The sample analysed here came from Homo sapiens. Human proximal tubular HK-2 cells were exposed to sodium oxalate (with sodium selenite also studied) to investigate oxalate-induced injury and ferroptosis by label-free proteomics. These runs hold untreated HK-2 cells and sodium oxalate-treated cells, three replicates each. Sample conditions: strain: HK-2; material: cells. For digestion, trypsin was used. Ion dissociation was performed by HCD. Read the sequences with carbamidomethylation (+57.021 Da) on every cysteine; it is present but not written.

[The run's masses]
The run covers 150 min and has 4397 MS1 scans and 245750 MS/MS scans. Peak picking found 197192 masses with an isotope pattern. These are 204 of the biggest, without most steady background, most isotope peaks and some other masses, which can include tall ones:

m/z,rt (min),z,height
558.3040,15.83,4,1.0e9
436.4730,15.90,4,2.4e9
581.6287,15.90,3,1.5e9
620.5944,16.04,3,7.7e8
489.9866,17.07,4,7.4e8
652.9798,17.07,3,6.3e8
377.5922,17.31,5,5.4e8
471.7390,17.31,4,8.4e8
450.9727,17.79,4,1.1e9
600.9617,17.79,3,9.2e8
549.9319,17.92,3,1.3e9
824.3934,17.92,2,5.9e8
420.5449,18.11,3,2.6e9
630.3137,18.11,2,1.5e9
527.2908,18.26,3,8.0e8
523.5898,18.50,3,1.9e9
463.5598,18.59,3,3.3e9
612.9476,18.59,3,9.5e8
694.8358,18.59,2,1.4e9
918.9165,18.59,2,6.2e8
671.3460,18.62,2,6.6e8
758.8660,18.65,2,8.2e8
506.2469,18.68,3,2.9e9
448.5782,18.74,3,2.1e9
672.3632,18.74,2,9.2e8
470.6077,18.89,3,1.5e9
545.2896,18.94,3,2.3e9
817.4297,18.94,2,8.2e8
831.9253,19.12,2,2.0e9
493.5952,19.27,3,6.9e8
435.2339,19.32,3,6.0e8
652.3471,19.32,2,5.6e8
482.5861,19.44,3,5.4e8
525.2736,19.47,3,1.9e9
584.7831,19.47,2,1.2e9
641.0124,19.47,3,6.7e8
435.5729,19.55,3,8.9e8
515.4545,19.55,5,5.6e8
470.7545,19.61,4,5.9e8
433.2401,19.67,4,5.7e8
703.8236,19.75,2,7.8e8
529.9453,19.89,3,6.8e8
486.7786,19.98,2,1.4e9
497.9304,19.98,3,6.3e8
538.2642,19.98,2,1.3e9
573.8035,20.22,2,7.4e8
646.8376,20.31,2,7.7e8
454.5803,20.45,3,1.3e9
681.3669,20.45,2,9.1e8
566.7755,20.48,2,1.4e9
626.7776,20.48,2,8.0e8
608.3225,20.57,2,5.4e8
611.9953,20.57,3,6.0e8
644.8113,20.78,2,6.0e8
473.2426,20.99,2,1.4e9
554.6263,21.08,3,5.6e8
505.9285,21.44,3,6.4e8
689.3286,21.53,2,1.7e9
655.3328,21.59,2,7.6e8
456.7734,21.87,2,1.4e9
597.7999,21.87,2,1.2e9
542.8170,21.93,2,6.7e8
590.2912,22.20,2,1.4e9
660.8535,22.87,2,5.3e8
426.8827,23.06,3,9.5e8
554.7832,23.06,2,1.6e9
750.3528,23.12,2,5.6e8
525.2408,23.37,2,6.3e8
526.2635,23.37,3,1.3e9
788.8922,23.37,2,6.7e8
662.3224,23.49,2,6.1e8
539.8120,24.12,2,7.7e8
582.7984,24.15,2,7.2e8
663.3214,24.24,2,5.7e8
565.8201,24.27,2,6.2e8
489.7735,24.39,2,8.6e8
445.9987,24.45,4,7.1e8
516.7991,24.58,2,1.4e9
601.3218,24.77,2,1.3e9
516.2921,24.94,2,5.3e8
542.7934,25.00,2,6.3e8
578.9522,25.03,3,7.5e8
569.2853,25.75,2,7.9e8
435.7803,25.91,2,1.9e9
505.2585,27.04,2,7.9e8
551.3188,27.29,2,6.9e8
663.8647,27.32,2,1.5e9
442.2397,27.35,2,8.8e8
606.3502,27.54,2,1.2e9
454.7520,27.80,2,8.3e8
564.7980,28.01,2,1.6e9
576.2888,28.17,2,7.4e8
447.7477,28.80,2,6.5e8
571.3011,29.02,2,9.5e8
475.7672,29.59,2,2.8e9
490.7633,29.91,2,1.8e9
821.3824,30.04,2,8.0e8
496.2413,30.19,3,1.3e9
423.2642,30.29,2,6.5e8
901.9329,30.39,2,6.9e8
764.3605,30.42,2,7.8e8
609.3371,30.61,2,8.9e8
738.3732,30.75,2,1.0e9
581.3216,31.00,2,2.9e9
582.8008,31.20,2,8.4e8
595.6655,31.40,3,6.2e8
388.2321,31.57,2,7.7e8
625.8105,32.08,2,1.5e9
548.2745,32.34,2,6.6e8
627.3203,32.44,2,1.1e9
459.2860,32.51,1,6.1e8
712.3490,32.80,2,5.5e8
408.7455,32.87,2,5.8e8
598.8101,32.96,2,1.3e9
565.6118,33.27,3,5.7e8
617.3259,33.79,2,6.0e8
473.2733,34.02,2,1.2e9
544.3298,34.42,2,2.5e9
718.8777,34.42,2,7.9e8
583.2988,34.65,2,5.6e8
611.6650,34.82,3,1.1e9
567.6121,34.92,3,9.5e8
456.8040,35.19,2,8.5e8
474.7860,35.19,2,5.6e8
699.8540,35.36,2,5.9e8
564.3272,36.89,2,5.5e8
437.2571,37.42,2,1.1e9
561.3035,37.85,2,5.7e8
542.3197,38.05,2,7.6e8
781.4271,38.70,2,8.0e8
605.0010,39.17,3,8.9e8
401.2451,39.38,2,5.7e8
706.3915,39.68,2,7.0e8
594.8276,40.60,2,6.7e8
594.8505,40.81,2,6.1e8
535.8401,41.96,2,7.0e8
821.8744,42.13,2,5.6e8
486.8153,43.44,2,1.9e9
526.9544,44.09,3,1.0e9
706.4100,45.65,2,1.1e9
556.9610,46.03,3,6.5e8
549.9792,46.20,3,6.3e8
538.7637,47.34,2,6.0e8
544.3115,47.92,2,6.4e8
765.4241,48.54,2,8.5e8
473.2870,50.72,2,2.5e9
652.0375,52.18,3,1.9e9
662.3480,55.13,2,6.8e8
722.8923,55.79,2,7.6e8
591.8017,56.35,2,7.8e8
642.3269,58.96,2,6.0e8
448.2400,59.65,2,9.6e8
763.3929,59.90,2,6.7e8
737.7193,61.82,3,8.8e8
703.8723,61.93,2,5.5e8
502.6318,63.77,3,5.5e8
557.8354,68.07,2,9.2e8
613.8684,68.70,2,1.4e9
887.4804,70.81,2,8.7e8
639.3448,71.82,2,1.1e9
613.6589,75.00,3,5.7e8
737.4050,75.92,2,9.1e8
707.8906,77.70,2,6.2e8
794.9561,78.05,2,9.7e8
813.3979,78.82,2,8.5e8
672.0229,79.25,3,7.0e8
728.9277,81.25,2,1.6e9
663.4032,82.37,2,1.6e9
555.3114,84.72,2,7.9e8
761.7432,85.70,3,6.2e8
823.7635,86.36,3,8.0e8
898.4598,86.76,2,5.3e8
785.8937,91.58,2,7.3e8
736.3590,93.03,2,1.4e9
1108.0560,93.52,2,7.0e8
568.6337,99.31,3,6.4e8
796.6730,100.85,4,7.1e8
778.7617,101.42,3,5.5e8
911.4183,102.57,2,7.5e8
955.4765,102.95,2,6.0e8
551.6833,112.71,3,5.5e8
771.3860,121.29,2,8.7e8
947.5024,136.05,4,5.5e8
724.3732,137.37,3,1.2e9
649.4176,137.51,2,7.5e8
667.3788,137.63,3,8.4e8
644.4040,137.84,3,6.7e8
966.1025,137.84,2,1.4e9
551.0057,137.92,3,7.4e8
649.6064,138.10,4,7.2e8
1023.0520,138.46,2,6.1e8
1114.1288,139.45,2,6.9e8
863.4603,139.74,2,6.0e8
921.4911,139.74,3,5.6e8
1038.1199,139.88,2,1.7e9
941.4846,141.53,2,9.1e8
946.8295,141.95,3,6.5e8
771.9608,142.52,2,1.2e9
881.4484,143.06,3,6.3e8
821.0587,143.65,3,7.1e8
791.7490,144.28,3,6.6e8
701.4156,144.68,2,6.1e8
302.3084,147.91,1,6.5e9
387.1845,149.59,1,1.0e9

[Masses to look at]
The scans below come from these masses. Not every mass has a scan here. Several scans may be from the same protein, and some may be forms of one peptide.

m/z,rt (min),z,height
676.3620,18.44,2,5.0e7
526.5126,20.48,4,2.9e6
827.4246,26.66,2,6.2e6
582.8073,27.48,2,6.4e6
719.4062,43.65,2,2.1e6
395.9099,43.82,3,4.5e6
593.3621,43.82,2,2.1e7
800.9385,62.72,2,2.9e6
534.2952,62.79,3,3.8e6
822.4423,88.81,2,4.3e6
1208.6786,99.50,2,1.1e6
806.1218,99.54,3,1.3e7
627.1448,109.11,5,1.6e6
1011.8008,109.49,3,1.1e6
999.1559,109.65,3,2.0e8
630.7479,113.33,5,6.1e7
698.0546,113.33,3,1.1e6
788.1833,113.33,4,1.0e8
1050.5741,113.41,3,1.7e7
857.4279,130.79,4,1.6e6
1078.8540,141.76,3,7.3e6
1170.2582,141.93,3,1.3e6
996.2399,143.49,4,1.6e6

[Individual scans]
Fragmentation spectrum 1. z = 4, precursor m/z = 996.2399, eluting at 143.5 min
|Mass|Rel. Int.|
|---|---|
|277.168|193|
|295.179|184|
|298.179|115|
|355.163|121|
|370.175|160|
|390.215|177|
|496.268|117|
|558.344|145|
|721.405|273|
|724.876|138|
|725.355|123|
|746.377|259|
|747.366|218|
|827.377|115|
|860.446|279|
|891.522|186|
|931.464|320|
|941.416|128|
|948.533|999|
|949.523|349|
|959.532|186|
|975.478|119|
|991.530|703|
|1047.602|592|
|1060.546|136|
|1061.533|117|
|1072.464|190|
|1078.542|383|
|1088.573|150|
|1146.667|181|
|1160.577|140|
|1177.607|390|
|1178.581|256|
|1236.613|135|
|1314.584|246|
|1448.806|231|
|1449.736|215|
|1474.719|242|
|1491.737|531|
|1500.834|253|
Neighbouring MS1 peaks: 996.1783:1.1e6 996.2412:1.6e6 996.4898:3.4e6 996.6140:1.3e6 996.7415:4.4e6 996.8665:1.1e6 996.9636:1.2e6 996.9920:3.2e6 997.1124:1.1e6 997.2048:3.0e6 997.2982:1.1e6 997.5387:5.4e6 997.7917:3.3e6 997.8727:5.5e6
Possible identities:
1) IGYNPDTVAFVPISGWNGDNMLEPSANMPWFK[Carbamyl]GWK	35%
Protein: Elongation factor 1-alpha 1 (EEF1A1, P68104) (or a close relative), if the peptide is right
Annotation: 390.22 -> y(3); 991.53 -> y(7); 496.27 -> y(7)++; 1236.61 -> y(9); 1491.74 -> y(12); 746.38 -> y(12)++; 931.46 -> b(9); 1078.54 -> b(10); 1177.61 -> b(11); 1474.72 -> y(12)-NH3; 1160.58 -> b(11)-NH3; 298.18 -> PIS internal; 370.18 -> PSAN internal

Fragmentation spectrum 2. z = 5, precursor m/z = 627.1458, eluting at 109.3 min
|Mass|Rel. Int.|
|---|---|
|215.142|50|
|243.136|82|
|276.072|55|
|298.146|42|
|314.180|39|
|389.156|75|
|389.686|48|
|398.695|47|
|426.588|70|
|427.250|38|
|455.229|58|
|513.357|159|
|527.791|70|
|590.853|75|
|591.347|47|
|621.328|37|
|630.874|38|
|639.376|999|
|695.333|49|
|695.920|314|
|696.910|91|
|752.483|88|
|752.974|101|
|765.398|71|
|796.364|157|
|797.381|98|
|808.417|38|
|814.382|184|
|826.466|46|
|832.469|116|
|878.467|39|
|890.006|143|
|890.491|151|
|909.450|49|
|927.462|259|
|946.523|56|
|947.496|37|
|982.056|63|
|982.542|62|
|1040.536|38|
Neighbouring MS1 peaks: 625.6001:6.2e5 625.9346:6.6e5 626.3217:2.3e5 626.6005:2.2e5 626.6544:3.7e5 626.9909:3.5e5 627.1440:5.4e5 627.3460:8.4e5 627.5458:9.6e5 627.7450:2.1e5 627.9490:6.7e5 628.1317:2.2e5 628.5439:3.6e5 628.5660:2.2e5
Possible identities:
1) KDGNASGTT[Dehydrated]LLEALDCILPPTRPTDKPLR	10%
2) KDGNASGT[Dehydrated]TLLEALDCILPPTRPTDKPLR	10%
3) KD[Dehydrated]GNASGTTLLEALDCILPPTRPTDKPLR	10%
4) KDGNAS[Dehydrated]GTTLLEALDCILPPTRPTDKPLR	10%
Same sequence; the site is what is uncertain.
Protein: Elongation factor 1-alpha 1 (EEF1A1, P68104) (or a close relative), if the peptide is right
Annotation (top candidate): 513.36 -> y(4); 826.47 -> y(7); 590.85 -> y(10)++; 639.38 -> y(11)++; 426.59 -> y(11)+++; 695.92 -> y(12)++; 832.47 -> y(14)++; 890.01 -> y(15)++; 946.52 -> y(16)++; 982.06 -> y(17)++; 814.38 -> b(9); 927.46 -> b(10); 1040.54 -> b(11); 630.87 -> y(11)-NH3++; 796.36 -> b(9)-H2O; 398.70 -> b(9)-H2O++; 909.45 -> b(10)-H2O; 455.23 -> b(10)-H2O++; 215.14 -> LE-CO internal; 243.14 -> LE internal; 389.16 -> LDC internal

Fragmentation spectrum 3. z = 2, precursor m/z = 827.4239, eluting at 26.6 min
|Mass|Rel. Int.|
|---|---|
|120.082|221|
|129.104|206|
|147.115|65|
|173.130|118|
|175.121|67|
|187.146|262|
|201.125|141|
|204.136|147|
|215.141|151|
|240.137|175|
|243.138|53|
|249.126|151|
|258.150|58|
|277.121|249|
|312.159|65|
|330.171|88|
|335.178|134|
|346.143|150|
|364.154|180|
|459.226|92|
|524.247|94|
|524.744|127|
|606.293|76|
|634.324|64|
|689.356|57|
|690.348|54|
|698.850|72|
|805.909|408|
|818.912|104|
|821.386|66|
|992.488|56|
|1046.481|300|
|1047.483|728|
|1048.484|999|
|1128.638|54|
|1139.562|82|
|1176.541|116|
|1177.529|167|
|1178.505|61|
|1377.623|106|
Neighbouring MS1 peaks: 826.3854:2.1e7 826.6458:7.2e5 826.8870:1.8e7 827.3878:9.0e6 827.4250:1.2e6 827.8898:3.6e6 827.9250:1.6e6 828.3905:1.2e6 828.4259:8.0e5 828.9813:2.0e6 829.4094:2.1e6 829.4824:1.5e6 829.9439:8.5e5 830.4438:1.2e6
Possible identities: unidentified

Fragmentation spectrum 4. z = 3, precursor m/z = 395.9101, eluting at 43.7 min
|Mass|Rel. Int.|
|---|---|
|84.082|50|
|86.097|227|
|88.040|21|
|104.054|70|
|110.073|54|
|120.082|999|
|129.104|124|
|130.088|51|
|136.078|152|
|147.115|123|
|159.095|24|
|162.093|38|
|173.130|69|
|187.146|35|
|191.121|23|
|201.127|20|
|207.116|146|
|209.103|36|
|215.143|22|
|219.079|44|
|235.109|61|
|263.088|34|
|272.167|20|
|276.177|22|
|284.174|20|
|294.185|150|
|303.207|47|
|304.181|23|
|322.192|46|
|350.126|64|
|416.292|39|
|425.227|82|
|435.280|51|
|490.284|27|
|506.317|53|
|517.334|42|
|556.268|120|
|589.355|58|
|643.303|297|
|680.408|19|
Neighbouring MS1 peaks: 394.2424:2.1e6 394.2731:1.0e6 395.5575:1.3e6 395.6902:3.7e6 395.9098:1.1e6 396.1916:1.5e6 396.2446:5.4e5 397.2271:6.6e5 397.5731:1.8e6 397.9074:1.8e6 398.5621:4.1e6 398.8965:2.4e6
Possible identities:
1) HALLAYTLGVK	99%
Protein: Elongation factor 1-alpha 1 (EEF1A1, P68104) (or a close relative)
Annotation: 147.12 -> y(1); 303.21 -> y(3); 416.29 -> y(4); 517.33 -> y(5); 680.41 -> y(6); 209.10 -> b(2); 322.19 -> b(3); 435.28 -> b(4); 506.32 -> b(5); 129.10 -> y(1)-H2O; 130.09 -> y(1)-NH3; 304.18 -> b(3)-H2O; 84.08 -> K-NH3 immonium; 86.10 -> L/I immonium; 110.07 -> H immonium; 136.08 -> Y immonium

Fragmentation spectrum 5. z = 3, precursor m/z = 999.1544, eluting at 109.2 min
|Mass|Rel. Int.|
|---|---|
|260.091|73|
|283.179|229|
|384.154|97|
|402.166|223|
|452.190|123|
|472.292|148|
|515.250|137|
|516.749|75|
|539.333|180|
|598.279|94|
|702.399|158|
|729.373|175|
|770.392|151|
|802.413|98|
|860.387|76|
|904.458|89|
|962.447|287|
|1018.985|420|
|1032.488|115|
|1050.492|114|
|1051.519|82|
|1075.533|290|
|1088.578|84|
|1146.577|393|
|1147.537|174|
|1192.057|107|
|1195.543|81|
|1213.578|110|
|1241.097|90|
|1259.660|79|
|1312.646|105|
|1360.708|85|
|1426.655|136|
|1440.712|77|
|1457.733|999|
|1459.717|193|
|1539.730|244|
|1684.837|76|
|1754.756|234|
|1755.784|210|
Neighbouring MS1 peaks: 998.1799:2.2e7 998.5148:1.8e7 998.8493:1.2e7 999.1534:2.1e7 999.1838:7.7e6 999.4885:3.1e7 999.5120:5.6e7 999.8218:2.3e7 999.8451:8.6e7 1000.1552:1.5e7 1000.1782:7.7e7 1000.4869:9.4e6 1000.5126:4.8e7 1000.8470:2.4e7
Possible identities:
1) SGDAAIVDMVPGKPMCVESFSDYPPLGR	90%
Protein: Elongation factor 1-alpha 1 (EEF1A1, P68104) (or a close relative)
Annotation: 539.33 -> y(5); 702.40 -> y(6); 904.46 -> y(8); 1051.52 -> y(9); 1018.99 -> y(18)++; 1241.10 -> y(22)++; 260.09 -> b(3); 402.17 -> b(5); 515.25 -> b(6); 860.39 -> b(9); 1147.54 -> b(22)++; 384.15 -> b(5)-H2O; 283.18 -> PGK internal
Probable second peptide in the scan: ADHQPLTEASYVNLPTIALCNTDSPLR, charge 3, m/z 999.51; its peaks: 452.19 -> b(4); 472.29 -> y(4); 802.41 -> y(7); 962.45 -> y(8); 1050.49 -> b(10); 1075.53 -> y(9)

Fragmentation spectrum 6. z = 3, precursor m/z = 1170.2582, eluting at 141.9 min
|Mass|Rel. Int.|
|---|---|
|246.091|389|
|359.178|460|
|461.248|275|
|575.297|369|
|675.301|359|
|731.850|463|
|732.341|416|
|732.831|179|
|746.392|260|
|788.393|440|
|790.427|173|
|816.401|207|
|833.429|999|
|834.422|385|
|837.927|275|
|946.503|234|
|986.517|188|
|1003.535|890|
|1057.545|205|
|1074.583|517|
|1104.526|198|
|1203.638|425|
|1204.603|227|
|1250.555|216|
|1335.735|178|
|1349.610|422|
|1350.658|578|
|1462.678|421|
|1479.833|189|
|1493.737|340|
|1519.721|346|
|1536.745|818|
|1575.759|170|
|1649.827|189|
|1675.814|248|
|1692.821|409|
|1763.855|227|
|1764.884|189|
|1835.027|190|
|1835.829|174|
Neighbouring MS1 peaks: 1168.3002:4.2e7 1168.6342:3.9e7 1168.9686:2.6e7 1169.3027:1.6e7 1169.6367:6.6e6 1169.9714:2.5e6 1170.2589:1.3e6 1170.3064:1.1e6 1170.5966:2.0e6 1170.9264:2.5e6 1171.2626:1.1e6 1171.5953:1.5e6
Possible identities:
1) NMITGTSQADCAVLIVAAGVGEFEAGISK[Carbamyl]NGQTR	40%
Protein: Elongation factor 1-alpha 1 (EEF1A1, P68104) (or a close relative), if the peptide is right
Annotation: 461.25 -> y(4); 575.30 -> y(5); 746.39 -> y(6); 833.43 -> y(7); 946.50 -> y(8); 1003.54 -> y(9); 1074.58 -> y(10); 1350.66 -> y(12); 1536.75 -> y(14); 1692.82 -> y(16); 1763.86 -> y(17); 246.09 -> b(2); 359.18 -> b(3); 1462.68 -> b(14); 1575.76 -> b(15); 816.40 -> y(7)-NH3; 986.52 -> y(9)-NH3; 1057.55 -> y(10)-NH3; 731.85 -> y(13)-NH3++; 1519.72 -> y(14)-NH3; 1675.81 -> y(16)-NH3; 837.93 -> y(16)-H2O++

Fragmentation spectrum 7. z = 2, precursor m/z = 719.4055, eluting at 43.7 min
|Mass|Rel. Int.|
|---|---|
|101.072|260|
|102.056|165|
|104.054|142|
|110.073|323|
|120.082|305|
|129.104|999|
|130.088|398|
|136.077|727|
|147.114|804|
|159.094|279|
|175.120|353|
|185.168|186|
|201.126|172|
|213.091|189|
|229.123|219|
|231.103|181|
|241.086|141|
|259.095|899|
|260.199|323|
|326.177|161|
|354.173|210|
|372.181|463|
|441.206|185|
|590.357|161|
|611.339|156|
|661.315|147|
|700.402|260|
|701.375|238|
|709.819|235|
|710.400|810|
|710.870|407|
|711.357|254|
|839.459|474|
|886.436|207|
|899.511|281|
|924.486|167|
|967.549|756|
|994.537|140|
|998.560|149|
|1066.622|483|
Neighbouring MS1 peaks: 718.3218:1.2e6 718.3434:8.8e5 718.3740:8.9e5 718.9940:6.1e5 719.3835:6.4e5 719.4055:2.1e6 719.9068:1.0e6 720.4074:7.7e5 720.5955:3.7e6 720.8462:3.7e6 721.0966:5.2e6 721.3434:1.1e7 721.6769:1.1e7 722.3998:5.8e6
Possible identities:
1) EEIVKEVSTYIK	99%
Protein: Elongation factor 1-alpha 1 (EEF1A1, P68104) (or a close relative)
Annotation: 147.11 -> y(1); 260.20 -> y(2); 611.34 -> y(5); 839.46 -> y(7); 967.55 -> y(8); 1066.62 -> y(9); 590.36 -> y(10)++; 259.10 -> b(2); 372.18 -> b(3); 129.10 -> y(1)-H2O; 130.09 -> y(1)-NH3; 241.09 -> b(2)-H2O; 354.17 -> b(3)-H2O; 711.36 -> b(6)-NH3; 102.06 -> a(1); 231.10 -> a(2); 710.40 -> parent-H2O++; 136.08 -> Y immonium

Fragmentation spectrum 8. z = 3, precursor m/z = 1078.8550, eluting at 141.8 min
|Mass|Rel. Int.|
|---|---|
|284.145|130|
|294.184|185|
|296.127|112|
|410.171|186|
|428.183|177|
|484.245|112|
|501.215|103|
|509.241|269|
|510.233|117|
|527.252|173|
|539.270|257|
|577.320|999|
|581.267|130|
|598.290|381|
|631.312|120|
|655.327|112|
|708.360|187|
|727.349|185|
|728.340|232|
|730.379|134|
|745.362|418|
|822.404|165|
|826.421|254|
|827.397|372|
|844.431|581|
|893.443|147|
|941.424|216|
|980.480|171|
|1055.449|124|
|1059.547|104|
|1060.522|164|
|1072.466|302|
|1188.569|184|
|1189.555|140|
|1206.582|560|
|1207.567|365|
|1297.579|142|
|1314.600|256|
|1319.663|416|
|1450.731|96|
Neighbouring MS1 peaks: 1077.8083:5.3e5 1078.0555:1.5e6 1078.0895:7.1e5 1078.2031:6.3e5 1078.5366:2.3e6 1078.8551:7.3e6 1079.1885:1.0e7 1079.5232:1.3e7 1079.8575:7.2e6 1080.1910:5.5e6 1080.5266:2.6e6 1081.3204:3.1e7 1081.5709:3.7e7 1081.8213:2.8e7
Possible identities:
1) NPDTVAFVPISGWNGDNMLEPSANMPWFK	99%
Protein: Elongation factor 1-alpha 1 (EEF1A1, P68104) (or a close relative)
Annotation: 294.18 -> y(2); 577.32 -> y(4); 708.36 -> y(5); 822.40 -> y(6); 893.44 -> y(7); 980.48 -> y(8); 539.27 -> y(9)++; 1206.58 -> y(10); 1319.66 -> y(11); 428.18 -> b(4); 527.25 -> b(5); 598.29 -> b(6); 745.36 -> b(7); 844.43 -> b(8); 1188.57 -> y(10)-H2O; 1189.56 -> y(10)-NH3; 410.17 -> b(4)-H2O; 509.24 -> b(5)-H2O; 581.27 -> b(6)-NH3; 727.35 -> b(7)-H2O; 728.34 -> b(7)-NH3; 826.42 -> b(8)-H2O; 827.40 -> b(8)-NH3; 284.15 -> PW internal; 484.25 -> PDTVA internal; 501.22 -> PSANM internal; 631.31 -> PDTVAF internal; 655.33 -> PISGWN internal

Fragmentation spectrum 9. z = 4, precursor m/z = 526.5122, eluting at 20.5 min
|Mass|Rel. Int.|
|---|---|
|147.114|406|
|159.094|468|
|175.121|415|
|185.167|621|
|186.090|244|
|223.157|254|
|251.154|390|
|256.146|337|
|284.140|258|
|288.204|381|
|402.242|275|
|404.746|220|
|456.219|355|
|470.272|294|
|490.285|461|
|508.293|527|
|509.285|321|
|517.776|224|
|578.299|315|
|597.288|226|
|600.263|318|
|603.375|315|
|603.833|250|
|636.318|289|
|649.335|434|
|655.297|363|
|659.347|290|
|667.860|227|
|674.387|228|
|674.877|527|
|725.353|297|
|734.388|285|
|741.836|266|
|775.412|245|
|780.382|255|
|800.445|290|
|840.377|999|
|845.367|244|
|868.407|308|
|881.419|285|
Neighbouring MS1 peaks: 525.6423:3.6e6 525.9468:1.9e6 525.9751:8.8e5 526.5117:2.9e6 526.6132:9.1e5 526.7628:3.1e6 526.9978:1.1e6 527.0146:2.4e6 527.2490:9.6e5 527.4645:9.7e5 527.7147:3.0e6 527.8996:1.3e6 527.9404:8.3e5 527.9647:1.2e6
Possible identities:
1) EKLHIPWGDNSNQQHGDK	90%
Protein: Guanine nucleotide-binding protein subunit alpha-13 (GNA13, Q14344)
Annotation: 147.11 -> y(1); 600.26 -> y(11)++; 741.84 -> y(13)++; 508.29 -> b(4); 490.29 -> b(4)-H2O; 159.09 -> W immonium

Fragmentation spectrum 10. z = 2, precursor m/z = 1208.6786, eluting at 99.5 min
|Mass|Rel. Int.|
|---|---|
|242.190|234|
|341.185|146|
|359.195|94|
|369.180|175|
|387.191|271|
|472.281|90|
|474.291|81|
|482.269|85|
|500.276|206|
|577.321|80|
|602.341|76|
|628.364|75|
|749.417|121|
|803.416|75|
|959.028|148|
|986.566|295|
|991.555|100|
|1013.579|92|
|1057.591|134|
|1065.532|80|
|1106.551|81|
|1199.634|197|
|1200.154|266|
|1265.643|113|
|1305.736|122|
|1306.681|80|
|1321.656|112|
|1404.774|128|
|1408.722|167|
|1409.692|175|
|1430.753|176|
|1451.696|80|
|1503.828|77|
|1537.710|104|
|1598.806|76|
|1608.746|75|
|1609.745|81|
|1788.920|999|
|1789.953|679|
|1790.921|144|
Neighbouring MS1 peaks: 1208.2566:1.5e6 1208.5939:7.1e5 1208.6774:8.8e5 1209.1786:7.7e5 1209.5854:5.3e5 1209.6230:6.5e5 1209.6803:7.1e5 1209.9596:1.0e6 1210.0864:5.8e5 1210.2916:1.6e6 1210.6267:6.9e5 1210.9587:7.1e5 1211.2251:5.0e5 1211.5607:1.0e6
Possible identities:
1) ETGVLKPGMVVTFAPVNVTTEVK	90%
Protein: Elongation factor 1-alpha 1 (EEF1A1, P68104) (or a close relative)
Annotation: 577.32 -> y(5); 986.57 -> y(9); 1057.59 -> y(10); 1404.77 -> y(13); 1503.83 -> y(14); 959.03 -> y(18)++; 387.19 -> b(4); 500.28 -> b(5); 628.36 -> b(6); 1430.75 -> b(14); 369.18 -> b(4)-H2O; 482.27 -> b(5)-H2O; 359.20 -> a(4); 472.28 -> a(5); 1199.63 -> parent-H2O++; 1200.15 -> parent-NH3++

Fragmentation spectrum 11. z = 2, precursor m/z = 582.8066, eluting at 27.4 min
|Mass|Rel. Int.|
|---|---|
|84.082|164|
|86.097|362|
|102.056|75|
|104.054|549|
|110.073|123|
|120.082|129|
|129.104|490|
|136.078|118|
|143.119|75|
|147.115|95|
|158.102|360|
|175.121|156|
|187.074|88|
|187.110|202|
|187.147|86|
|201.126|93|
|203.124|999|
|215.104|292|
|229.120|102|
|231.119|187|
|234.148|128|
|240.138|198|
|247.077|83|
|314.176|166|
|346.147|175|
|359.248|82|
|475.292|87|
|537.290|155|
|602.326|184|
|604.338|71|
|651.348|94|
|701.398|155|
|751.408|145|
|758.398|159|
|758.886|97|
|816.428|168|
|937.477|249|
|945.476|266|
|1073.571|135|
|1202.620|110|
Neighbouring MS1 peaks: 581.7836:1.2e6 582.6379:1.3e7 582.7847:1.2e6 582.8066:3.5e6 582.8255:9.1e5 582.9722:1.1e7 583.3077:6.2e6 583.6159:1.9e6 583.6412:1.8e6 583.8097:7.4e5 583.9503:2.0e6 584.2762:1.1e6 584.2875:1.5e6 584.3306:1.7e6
Possible identities:
1) AGVGEFEAGISK	98%
Protein: Elongation factor 1-alpha 1 (EEF1A1, P68104) (or a close relative)
Annotation: 147.12 -> y(1); 234.15 -> y(2); 475.29 -> y(5); 604.34 -> y(6); 751.41 -> y(7); 937.48 -> y(9); 129.10 -> y(1)-H2O; 84.08 -> K-NH3 immonium; 86.10 -> L/I immonium; 102.06 -> E immonium; 120.08 -> F immonium

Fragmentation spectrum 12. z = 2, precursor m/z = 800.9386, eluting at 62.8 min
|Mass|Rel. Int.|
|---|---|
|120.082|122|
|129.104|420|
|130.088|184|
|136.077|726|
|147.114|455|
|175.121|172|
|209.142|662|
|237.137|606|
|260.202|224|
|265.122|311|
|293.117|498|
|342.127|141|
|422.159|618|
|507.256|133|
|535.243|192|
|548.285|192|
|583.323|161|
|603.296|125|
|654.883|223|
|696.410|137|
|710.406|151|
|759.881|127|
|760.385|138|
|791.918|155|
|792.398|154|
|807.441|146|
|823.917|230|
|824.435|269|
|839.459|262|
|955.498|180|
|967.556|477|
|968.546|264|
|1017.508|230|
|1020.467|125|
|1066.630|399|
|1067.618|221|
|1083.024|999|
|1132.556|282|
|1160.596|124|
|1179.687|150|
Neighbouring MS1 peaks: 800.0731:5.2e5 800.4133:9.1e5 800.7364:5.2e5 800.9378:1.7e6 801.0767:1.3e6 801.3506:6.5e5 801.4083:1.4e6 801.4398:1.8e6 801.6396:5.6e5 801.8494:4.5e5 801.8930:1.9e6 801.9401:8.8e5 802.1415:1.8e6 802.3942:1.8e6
Against scan 7, this peptide measures about 163.07 Da heavier. The peaks in common include that scan's y(1), y(2), y(7), y(8) and y(9). Moved by the same mass: scan 7's b(2) to 422.16 (b(3) here), b(3) to 535.24 (b(4) here).
Possible identities:
1) YEEIVKEVSTYIK	99%
Protein: Elongation factor 1-alpha 1 (EEF1A1, P68104) (or a close relative)
Annotation: 147.11 -> y(1); 260.20 -> y(2); 710.41 -> y(6); 839.46 -> y(7); 967.56 -> y(8); 1066.63 -> y(9); 654.88 -> y(11)++; 293.12 -> b(2); 422.16 -> b(3); 535.24 -> b(4); 129.10 -> y(1)-H2O; 130.09 -> y(1)-NH3; 1160.60 -> b(10)-H2O; 265.12 -> a(2); 791.92 -> parent-H2O++; 136.08 -> Y immonium

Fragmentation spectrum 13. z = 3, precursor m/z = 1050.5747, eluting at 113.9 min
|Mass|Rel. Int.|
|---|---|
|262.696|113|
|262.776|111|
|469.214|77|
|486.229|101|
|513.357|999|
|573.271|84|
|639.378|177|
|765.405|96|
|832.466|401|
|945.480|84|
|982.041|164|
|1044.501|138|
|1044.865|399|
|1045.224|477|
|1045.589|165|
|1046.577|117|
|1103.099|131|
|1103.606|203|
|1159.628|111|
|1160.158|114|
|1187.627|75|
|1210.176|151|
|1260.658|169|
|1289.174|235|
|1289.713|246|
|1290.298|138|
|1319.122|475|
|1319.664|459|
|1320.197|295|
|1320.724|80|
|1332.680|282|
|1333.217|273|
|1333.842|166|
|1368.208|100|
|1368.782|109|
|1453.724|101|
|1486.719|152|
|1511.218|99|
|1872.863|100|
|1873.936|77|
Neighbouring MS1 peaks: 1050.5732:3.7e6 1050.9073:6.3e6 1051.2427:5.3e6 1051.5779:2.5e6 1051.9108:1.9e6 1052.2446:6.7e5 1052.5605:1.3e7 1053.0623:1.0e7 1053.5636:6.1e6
Possible identities:
1) KDGNASGTTLLEALDCILPPTRPTDKPLR	90%
Protein: Elongation factor 1-alpha 1 (EEF1A1, P68104) (or a close relative)
Annotation: 513.36 -> y(4); 639.38 -> y(11)++; 832.47 -> y(14)++; 982.04 -> y(17)++; 1046.58 -> y(18)++; 1103.10 -> y(19)++; 1159.63 -> y(20)++; 1210.18 -> y(21)++; 486.23 -> b(5); 573.27 -> b(6); 945.48 -> b(10); 1486.72 -> b(15); 1044.87 -> parent-NH3+++; 1103.61 -> y(19)++ 13C

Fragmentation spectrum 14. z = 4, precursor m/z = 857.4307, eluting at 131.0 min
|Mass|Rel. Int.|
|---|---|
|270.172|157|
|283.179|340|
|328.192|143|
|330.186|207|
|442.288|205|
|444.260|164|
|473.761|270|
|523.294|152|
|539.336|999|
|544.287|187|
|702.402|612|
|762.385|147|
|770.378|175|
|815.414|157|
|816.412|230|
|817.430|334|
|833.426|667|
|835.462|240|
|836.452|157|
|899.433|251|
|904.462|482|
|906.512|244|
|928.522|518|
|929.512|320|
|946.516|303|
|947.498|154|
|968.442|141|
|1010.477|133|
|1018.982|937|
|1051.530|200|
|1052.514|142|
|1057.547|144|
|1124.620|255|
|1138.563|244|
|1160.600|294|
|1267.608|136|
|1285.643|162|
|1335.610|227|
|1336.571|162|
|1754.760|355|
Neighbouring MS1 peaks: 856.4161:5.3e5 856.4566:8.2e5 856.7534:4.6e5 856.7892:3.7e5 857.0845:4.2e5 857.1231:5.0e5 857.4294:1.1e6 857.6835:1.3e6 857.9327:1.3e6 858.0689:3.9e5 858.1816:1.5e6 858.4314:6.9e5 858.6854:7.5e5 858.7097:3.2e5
Possible identities:
1) [Carbamyl]-FLKSGDAAIVDMVPGKPMCVESFSDYPPLGR	25%
2) FLK[Carbamyl]SGDAAIVDMVPGKPMCVESFSDYPPLGR	5%
Same sequence; the site is what is uncertain.
Protein: Elongation factor 1-alpha 1 (EEF1A1, P68104) (or a close relative), if the peptide is right
Annotation (top candidate): 442.29 -> y(4); 539.34 -> y(5); 270.17 -> y(5)++; 702.40 -> y(6); 817.43 -> y(7); 904.46 -> y(8); 1051.53 -> y(9); 1138.56 -> y(10); 1267.61 -> y(11); 1018.98 -> y(18)++; 762.39 -> b(7); 833.43 -> b(8); 946.52 -> b(9); 473.76 -> b(9)++; 523.29 -> b(10)++; 1160.60 -> b(11); 1010.48 -> y(18)-NH3++; 815.41 -> b(8)-H2O; 283.18 -> PGK internal; 328.19 -> IVD internal

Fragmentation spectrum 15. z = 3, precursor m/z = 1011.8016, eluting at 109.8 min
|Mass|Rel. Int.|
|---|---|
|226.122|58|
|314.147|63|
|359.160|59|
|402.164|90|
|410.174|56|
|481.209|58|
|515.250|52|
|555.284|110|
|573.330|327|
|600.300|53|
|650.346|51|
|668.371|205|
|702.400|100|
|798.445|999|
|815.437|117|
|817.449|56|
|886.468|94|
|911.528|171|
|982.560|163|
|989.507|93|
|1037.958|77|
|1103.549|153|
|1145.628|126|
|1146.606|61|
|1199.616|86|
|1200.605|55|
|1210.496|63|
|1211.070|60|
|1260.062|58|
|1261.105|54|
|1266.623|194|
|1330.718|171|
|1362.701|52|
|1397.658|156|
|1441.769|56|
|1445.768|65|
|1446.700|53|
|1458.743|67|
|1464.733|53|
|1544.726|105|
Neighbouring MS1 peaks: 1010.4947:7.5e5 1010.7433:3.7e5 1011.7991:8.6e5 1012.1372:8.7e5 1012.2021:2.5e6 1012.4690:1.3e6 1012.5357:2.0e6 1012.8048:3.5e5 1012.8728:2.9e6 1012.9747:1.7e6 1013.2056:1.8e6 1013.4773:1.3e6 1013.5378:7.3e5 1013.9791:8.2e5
Possible identities:
1) SGDAAIVDMVPGKPMCVESFSDYPPLGR and a calcium ion in place of two protons (+37.947 Da), position not fixed by the fragments	40%
Protein: Elongation factor 1-alpha 1 (EEF1A1, P68104) (or a close relative), if the peptide is right
Annotation: 702.40 -> y(6); 1037.96 -> y(18)++; 1260.06 -> y(22)++; 402.16 -> b(5); 515.25 -> b(6)

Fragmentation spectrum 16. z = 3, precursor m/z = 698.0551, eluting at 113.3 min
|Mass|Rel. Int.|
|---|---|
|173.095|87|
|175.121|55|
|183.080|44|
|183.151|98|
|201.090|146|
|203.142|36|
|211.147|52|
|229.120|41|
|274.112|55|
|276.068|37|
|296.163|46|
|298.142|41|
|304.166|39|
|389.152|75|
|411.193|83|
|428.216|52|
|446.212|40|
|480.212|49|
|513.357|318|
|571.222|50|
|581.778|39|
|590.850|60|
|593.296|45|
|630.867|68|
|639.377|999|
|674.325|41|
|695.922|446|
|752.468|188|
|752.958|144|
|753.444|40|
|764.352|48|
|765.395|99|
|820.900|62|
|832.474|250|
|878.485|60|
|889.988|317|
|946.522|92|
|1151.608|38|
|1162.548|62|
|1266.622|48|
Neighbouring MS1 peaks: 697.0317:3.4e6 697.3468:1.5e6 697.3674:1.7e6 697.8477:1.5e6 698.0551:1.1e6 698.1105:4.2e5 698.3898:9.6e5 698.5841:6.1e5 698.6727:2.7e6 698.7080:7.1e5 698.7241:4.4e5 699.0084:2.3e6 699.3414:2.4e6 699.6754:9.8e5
Against scan 13, the neutral mass is about 1057.56 Da lighter. The peaks in common include scan 13's y(4), y(11)++ and y(14)++.
Possible identities:
1) EALDCILPPTRPTDKPLR	99%
Protein: Elongation factor 1-alpha 1 (EEF1A1, P68104) (or a close relative)
Annotation: 175.12 -> y(1); 513.36 -> y(4); 590.85 -> y(10)++; 639.38 -> y(11)++; 695.92 -> y(12)++; 752.47 -> y(13)++; 832.47 -> y(14)++; 889.99 -> y(15)++; 201.09 -> b(2); 630.87 -> y(11)-NH3++; 183.08 -> b(2)-H2O; 296.16 -> b(3)-H2O; 411.19 -> b(4)-H2O; 571.22 -> b(5)-H2O; 173.10 -> a(2); 183.15 -> LP-CO internal; 211.15 -> LP internal; 229.12 -> LD internal; 276.07 -> DC internal; 389.15 -> LDC internal

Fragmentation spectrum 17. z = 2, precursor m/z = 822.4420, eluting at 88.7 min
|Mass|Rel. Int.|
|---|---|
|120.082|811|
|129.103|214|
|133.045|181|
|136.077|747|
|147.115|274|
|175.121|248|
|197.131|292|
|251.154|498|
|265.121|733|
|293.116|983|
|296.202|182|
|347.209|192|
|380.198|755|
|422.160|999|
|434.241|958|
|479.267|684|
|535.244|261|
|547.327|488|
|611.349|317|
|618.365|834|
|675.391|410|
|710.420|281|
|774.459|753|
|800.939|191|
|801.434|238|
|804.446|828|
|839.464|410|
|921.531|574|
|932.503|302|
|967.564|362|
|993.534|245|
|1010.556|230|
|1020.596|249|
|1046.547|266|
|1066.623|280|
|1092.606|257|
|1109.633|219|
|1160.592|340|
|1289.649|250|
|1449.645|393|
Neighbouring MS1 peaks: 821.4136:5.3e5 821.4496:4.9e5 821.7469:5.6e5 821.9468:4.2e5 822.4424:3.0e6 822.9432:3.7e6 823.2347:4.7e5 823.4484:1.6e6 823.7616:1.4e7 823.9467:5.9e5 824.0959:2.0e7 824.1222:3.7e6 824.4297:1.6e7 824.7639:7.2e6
Relative to scan 12, this peptide measures about 43.01 Da heavier. Recurring here: scan 12's b(2), b(3), b(4), y(1), y(6) and y(7). Moved by the same mass: that scan's y(8) to 1010.56, y(9) to 1109.63.
Possible identities:
1) YEEIVK[Carbamyl]EVSTYIK	90%
Protein: Elongation factor 1-alpha 1 (EEF1A1, P68104) (or a close relative)
Annotation: 147.12 -> y(1); 611.35 -> y(5); 710.42 -> y(6); 839.46 -> y(7); 1010.56 -> y(8); 1109.63 -> y(9); 293.12 -> b(2); 422.16 -> b(3); 535.24 -> b(4); 129.10 -> y(1)-H2O; 993.53 -> y(8)-NH3; 1092.61 -> y(9)-NH3; 265.12 -> a(2); 136.08 -> Y immonium

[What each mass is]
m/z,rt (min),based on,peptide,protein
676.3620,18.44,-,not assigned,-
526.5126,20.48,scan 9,EKLHIPWGDNSNQQHGDK,GNA13
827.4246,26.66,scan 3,not assigned,-
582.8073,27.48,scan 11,AGVGEFEAGISK,EEF1A1 (or a close relative)
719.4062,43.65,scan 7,EEIVKEVSTYIK,EEF1A1 (or a close relative)
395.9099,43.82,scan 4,HALLAYTLGVK,EEF1A1 (or a close relative)
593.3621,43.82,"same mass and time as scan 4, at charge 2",HALLAYTLGVK,EEF1A1 (or a close relative)
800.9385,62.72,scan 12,YEEIVKEVSTYIK,EEF1A1 (or a close relative)
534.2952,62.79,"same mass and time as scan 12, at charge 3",YEEIVKEVSTYIK,EEF1A1 (or a close relative)
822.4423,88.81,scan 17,YEEIVK[Carbamyl]EVSTYIK,EEF1A1 (or a close relative)
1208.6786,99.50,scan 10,ETGVLKPGMVVTFAPVNVTTEVK,EEF1A1 (or a close relative)
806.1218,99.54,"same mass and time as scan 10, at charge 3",ETGVLKPGMVVTFAPVNVTTEVK,EEF1A1 (or a close relative)
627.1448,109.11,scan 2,KDGNASGTT[Dehydrated]LLEALDCILPPTRPTDKPLR (only a guess),"EEF1A1 (or a close relative), if the peptide is right"
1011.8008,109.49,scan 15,"SGDAAIVDMVPGKPMCVESFSDYPPLGR and a calcium ion in place of two protons (+37.947 Da), position not fixed by the fragments (only a guess)","EEF1A1 (or a close relative), if the peptide is right"
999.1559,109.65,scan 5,SGDAAIVDMVPGKPMCVESFSDYPPLGR,EEF1A1 (or a close relative)
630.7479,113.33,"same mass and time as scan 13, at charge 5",KDGNASGTTLLEALDCILPPTRPTDKPLR,EEF1A1 (or a close relative)
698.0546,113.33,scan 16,EALDCILPPTRPTDKPLR,EEF1A1 (or a close relative)
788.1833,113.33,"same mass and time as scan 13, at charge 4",KDGNASGTTLLEALDCILPPTRPTDKPLR,EEF1A1 (or a close relative)
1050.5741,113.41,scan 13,KDGNASGTTLLEALDCILPPTRPTDKPLR,EEF1A1 (or a close relative)
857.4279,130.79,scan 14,[Carbamyl]-FLKSGDAAIVDMVPGKPMCVESFSDYPPLGR (only a guess),"EEF1A1 (or a close relative), if the peptide is right"
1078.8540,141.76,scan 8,NPDTVAFVPISGWNGDNMLEPSANMPWFK,EEF1A1 (or a close relative)
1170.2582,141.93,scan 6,NMITGTSQADCAVLIVAAGVGEFEAGISK[Carbamyl]NGQTR (only a guess),"EEF1A1 (or a close relative), if the peptide is right"
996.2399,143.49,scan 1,IGYNPDTVAFVPISGWNGDNMLEPSANMPWFK[Carbamyl]GWK (only a guess),"EEF1A1 (or a close relative), if the peptide is right"

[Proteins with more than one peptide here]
- Scans 4, 5, 7, 8, 10, 11, 12, 13, 16 and 17: 9 peptides of Elongation factor 1-alpha 1 (EEF1A1, P68104). These scans cover residues 118-129, 136-146, 167-179, 184-212, 219-247, 268-290 and 396-423 of its 462 residues. Each could also come from a close relative. Scans 1, 2, 6, 14 and 15 may belong here too.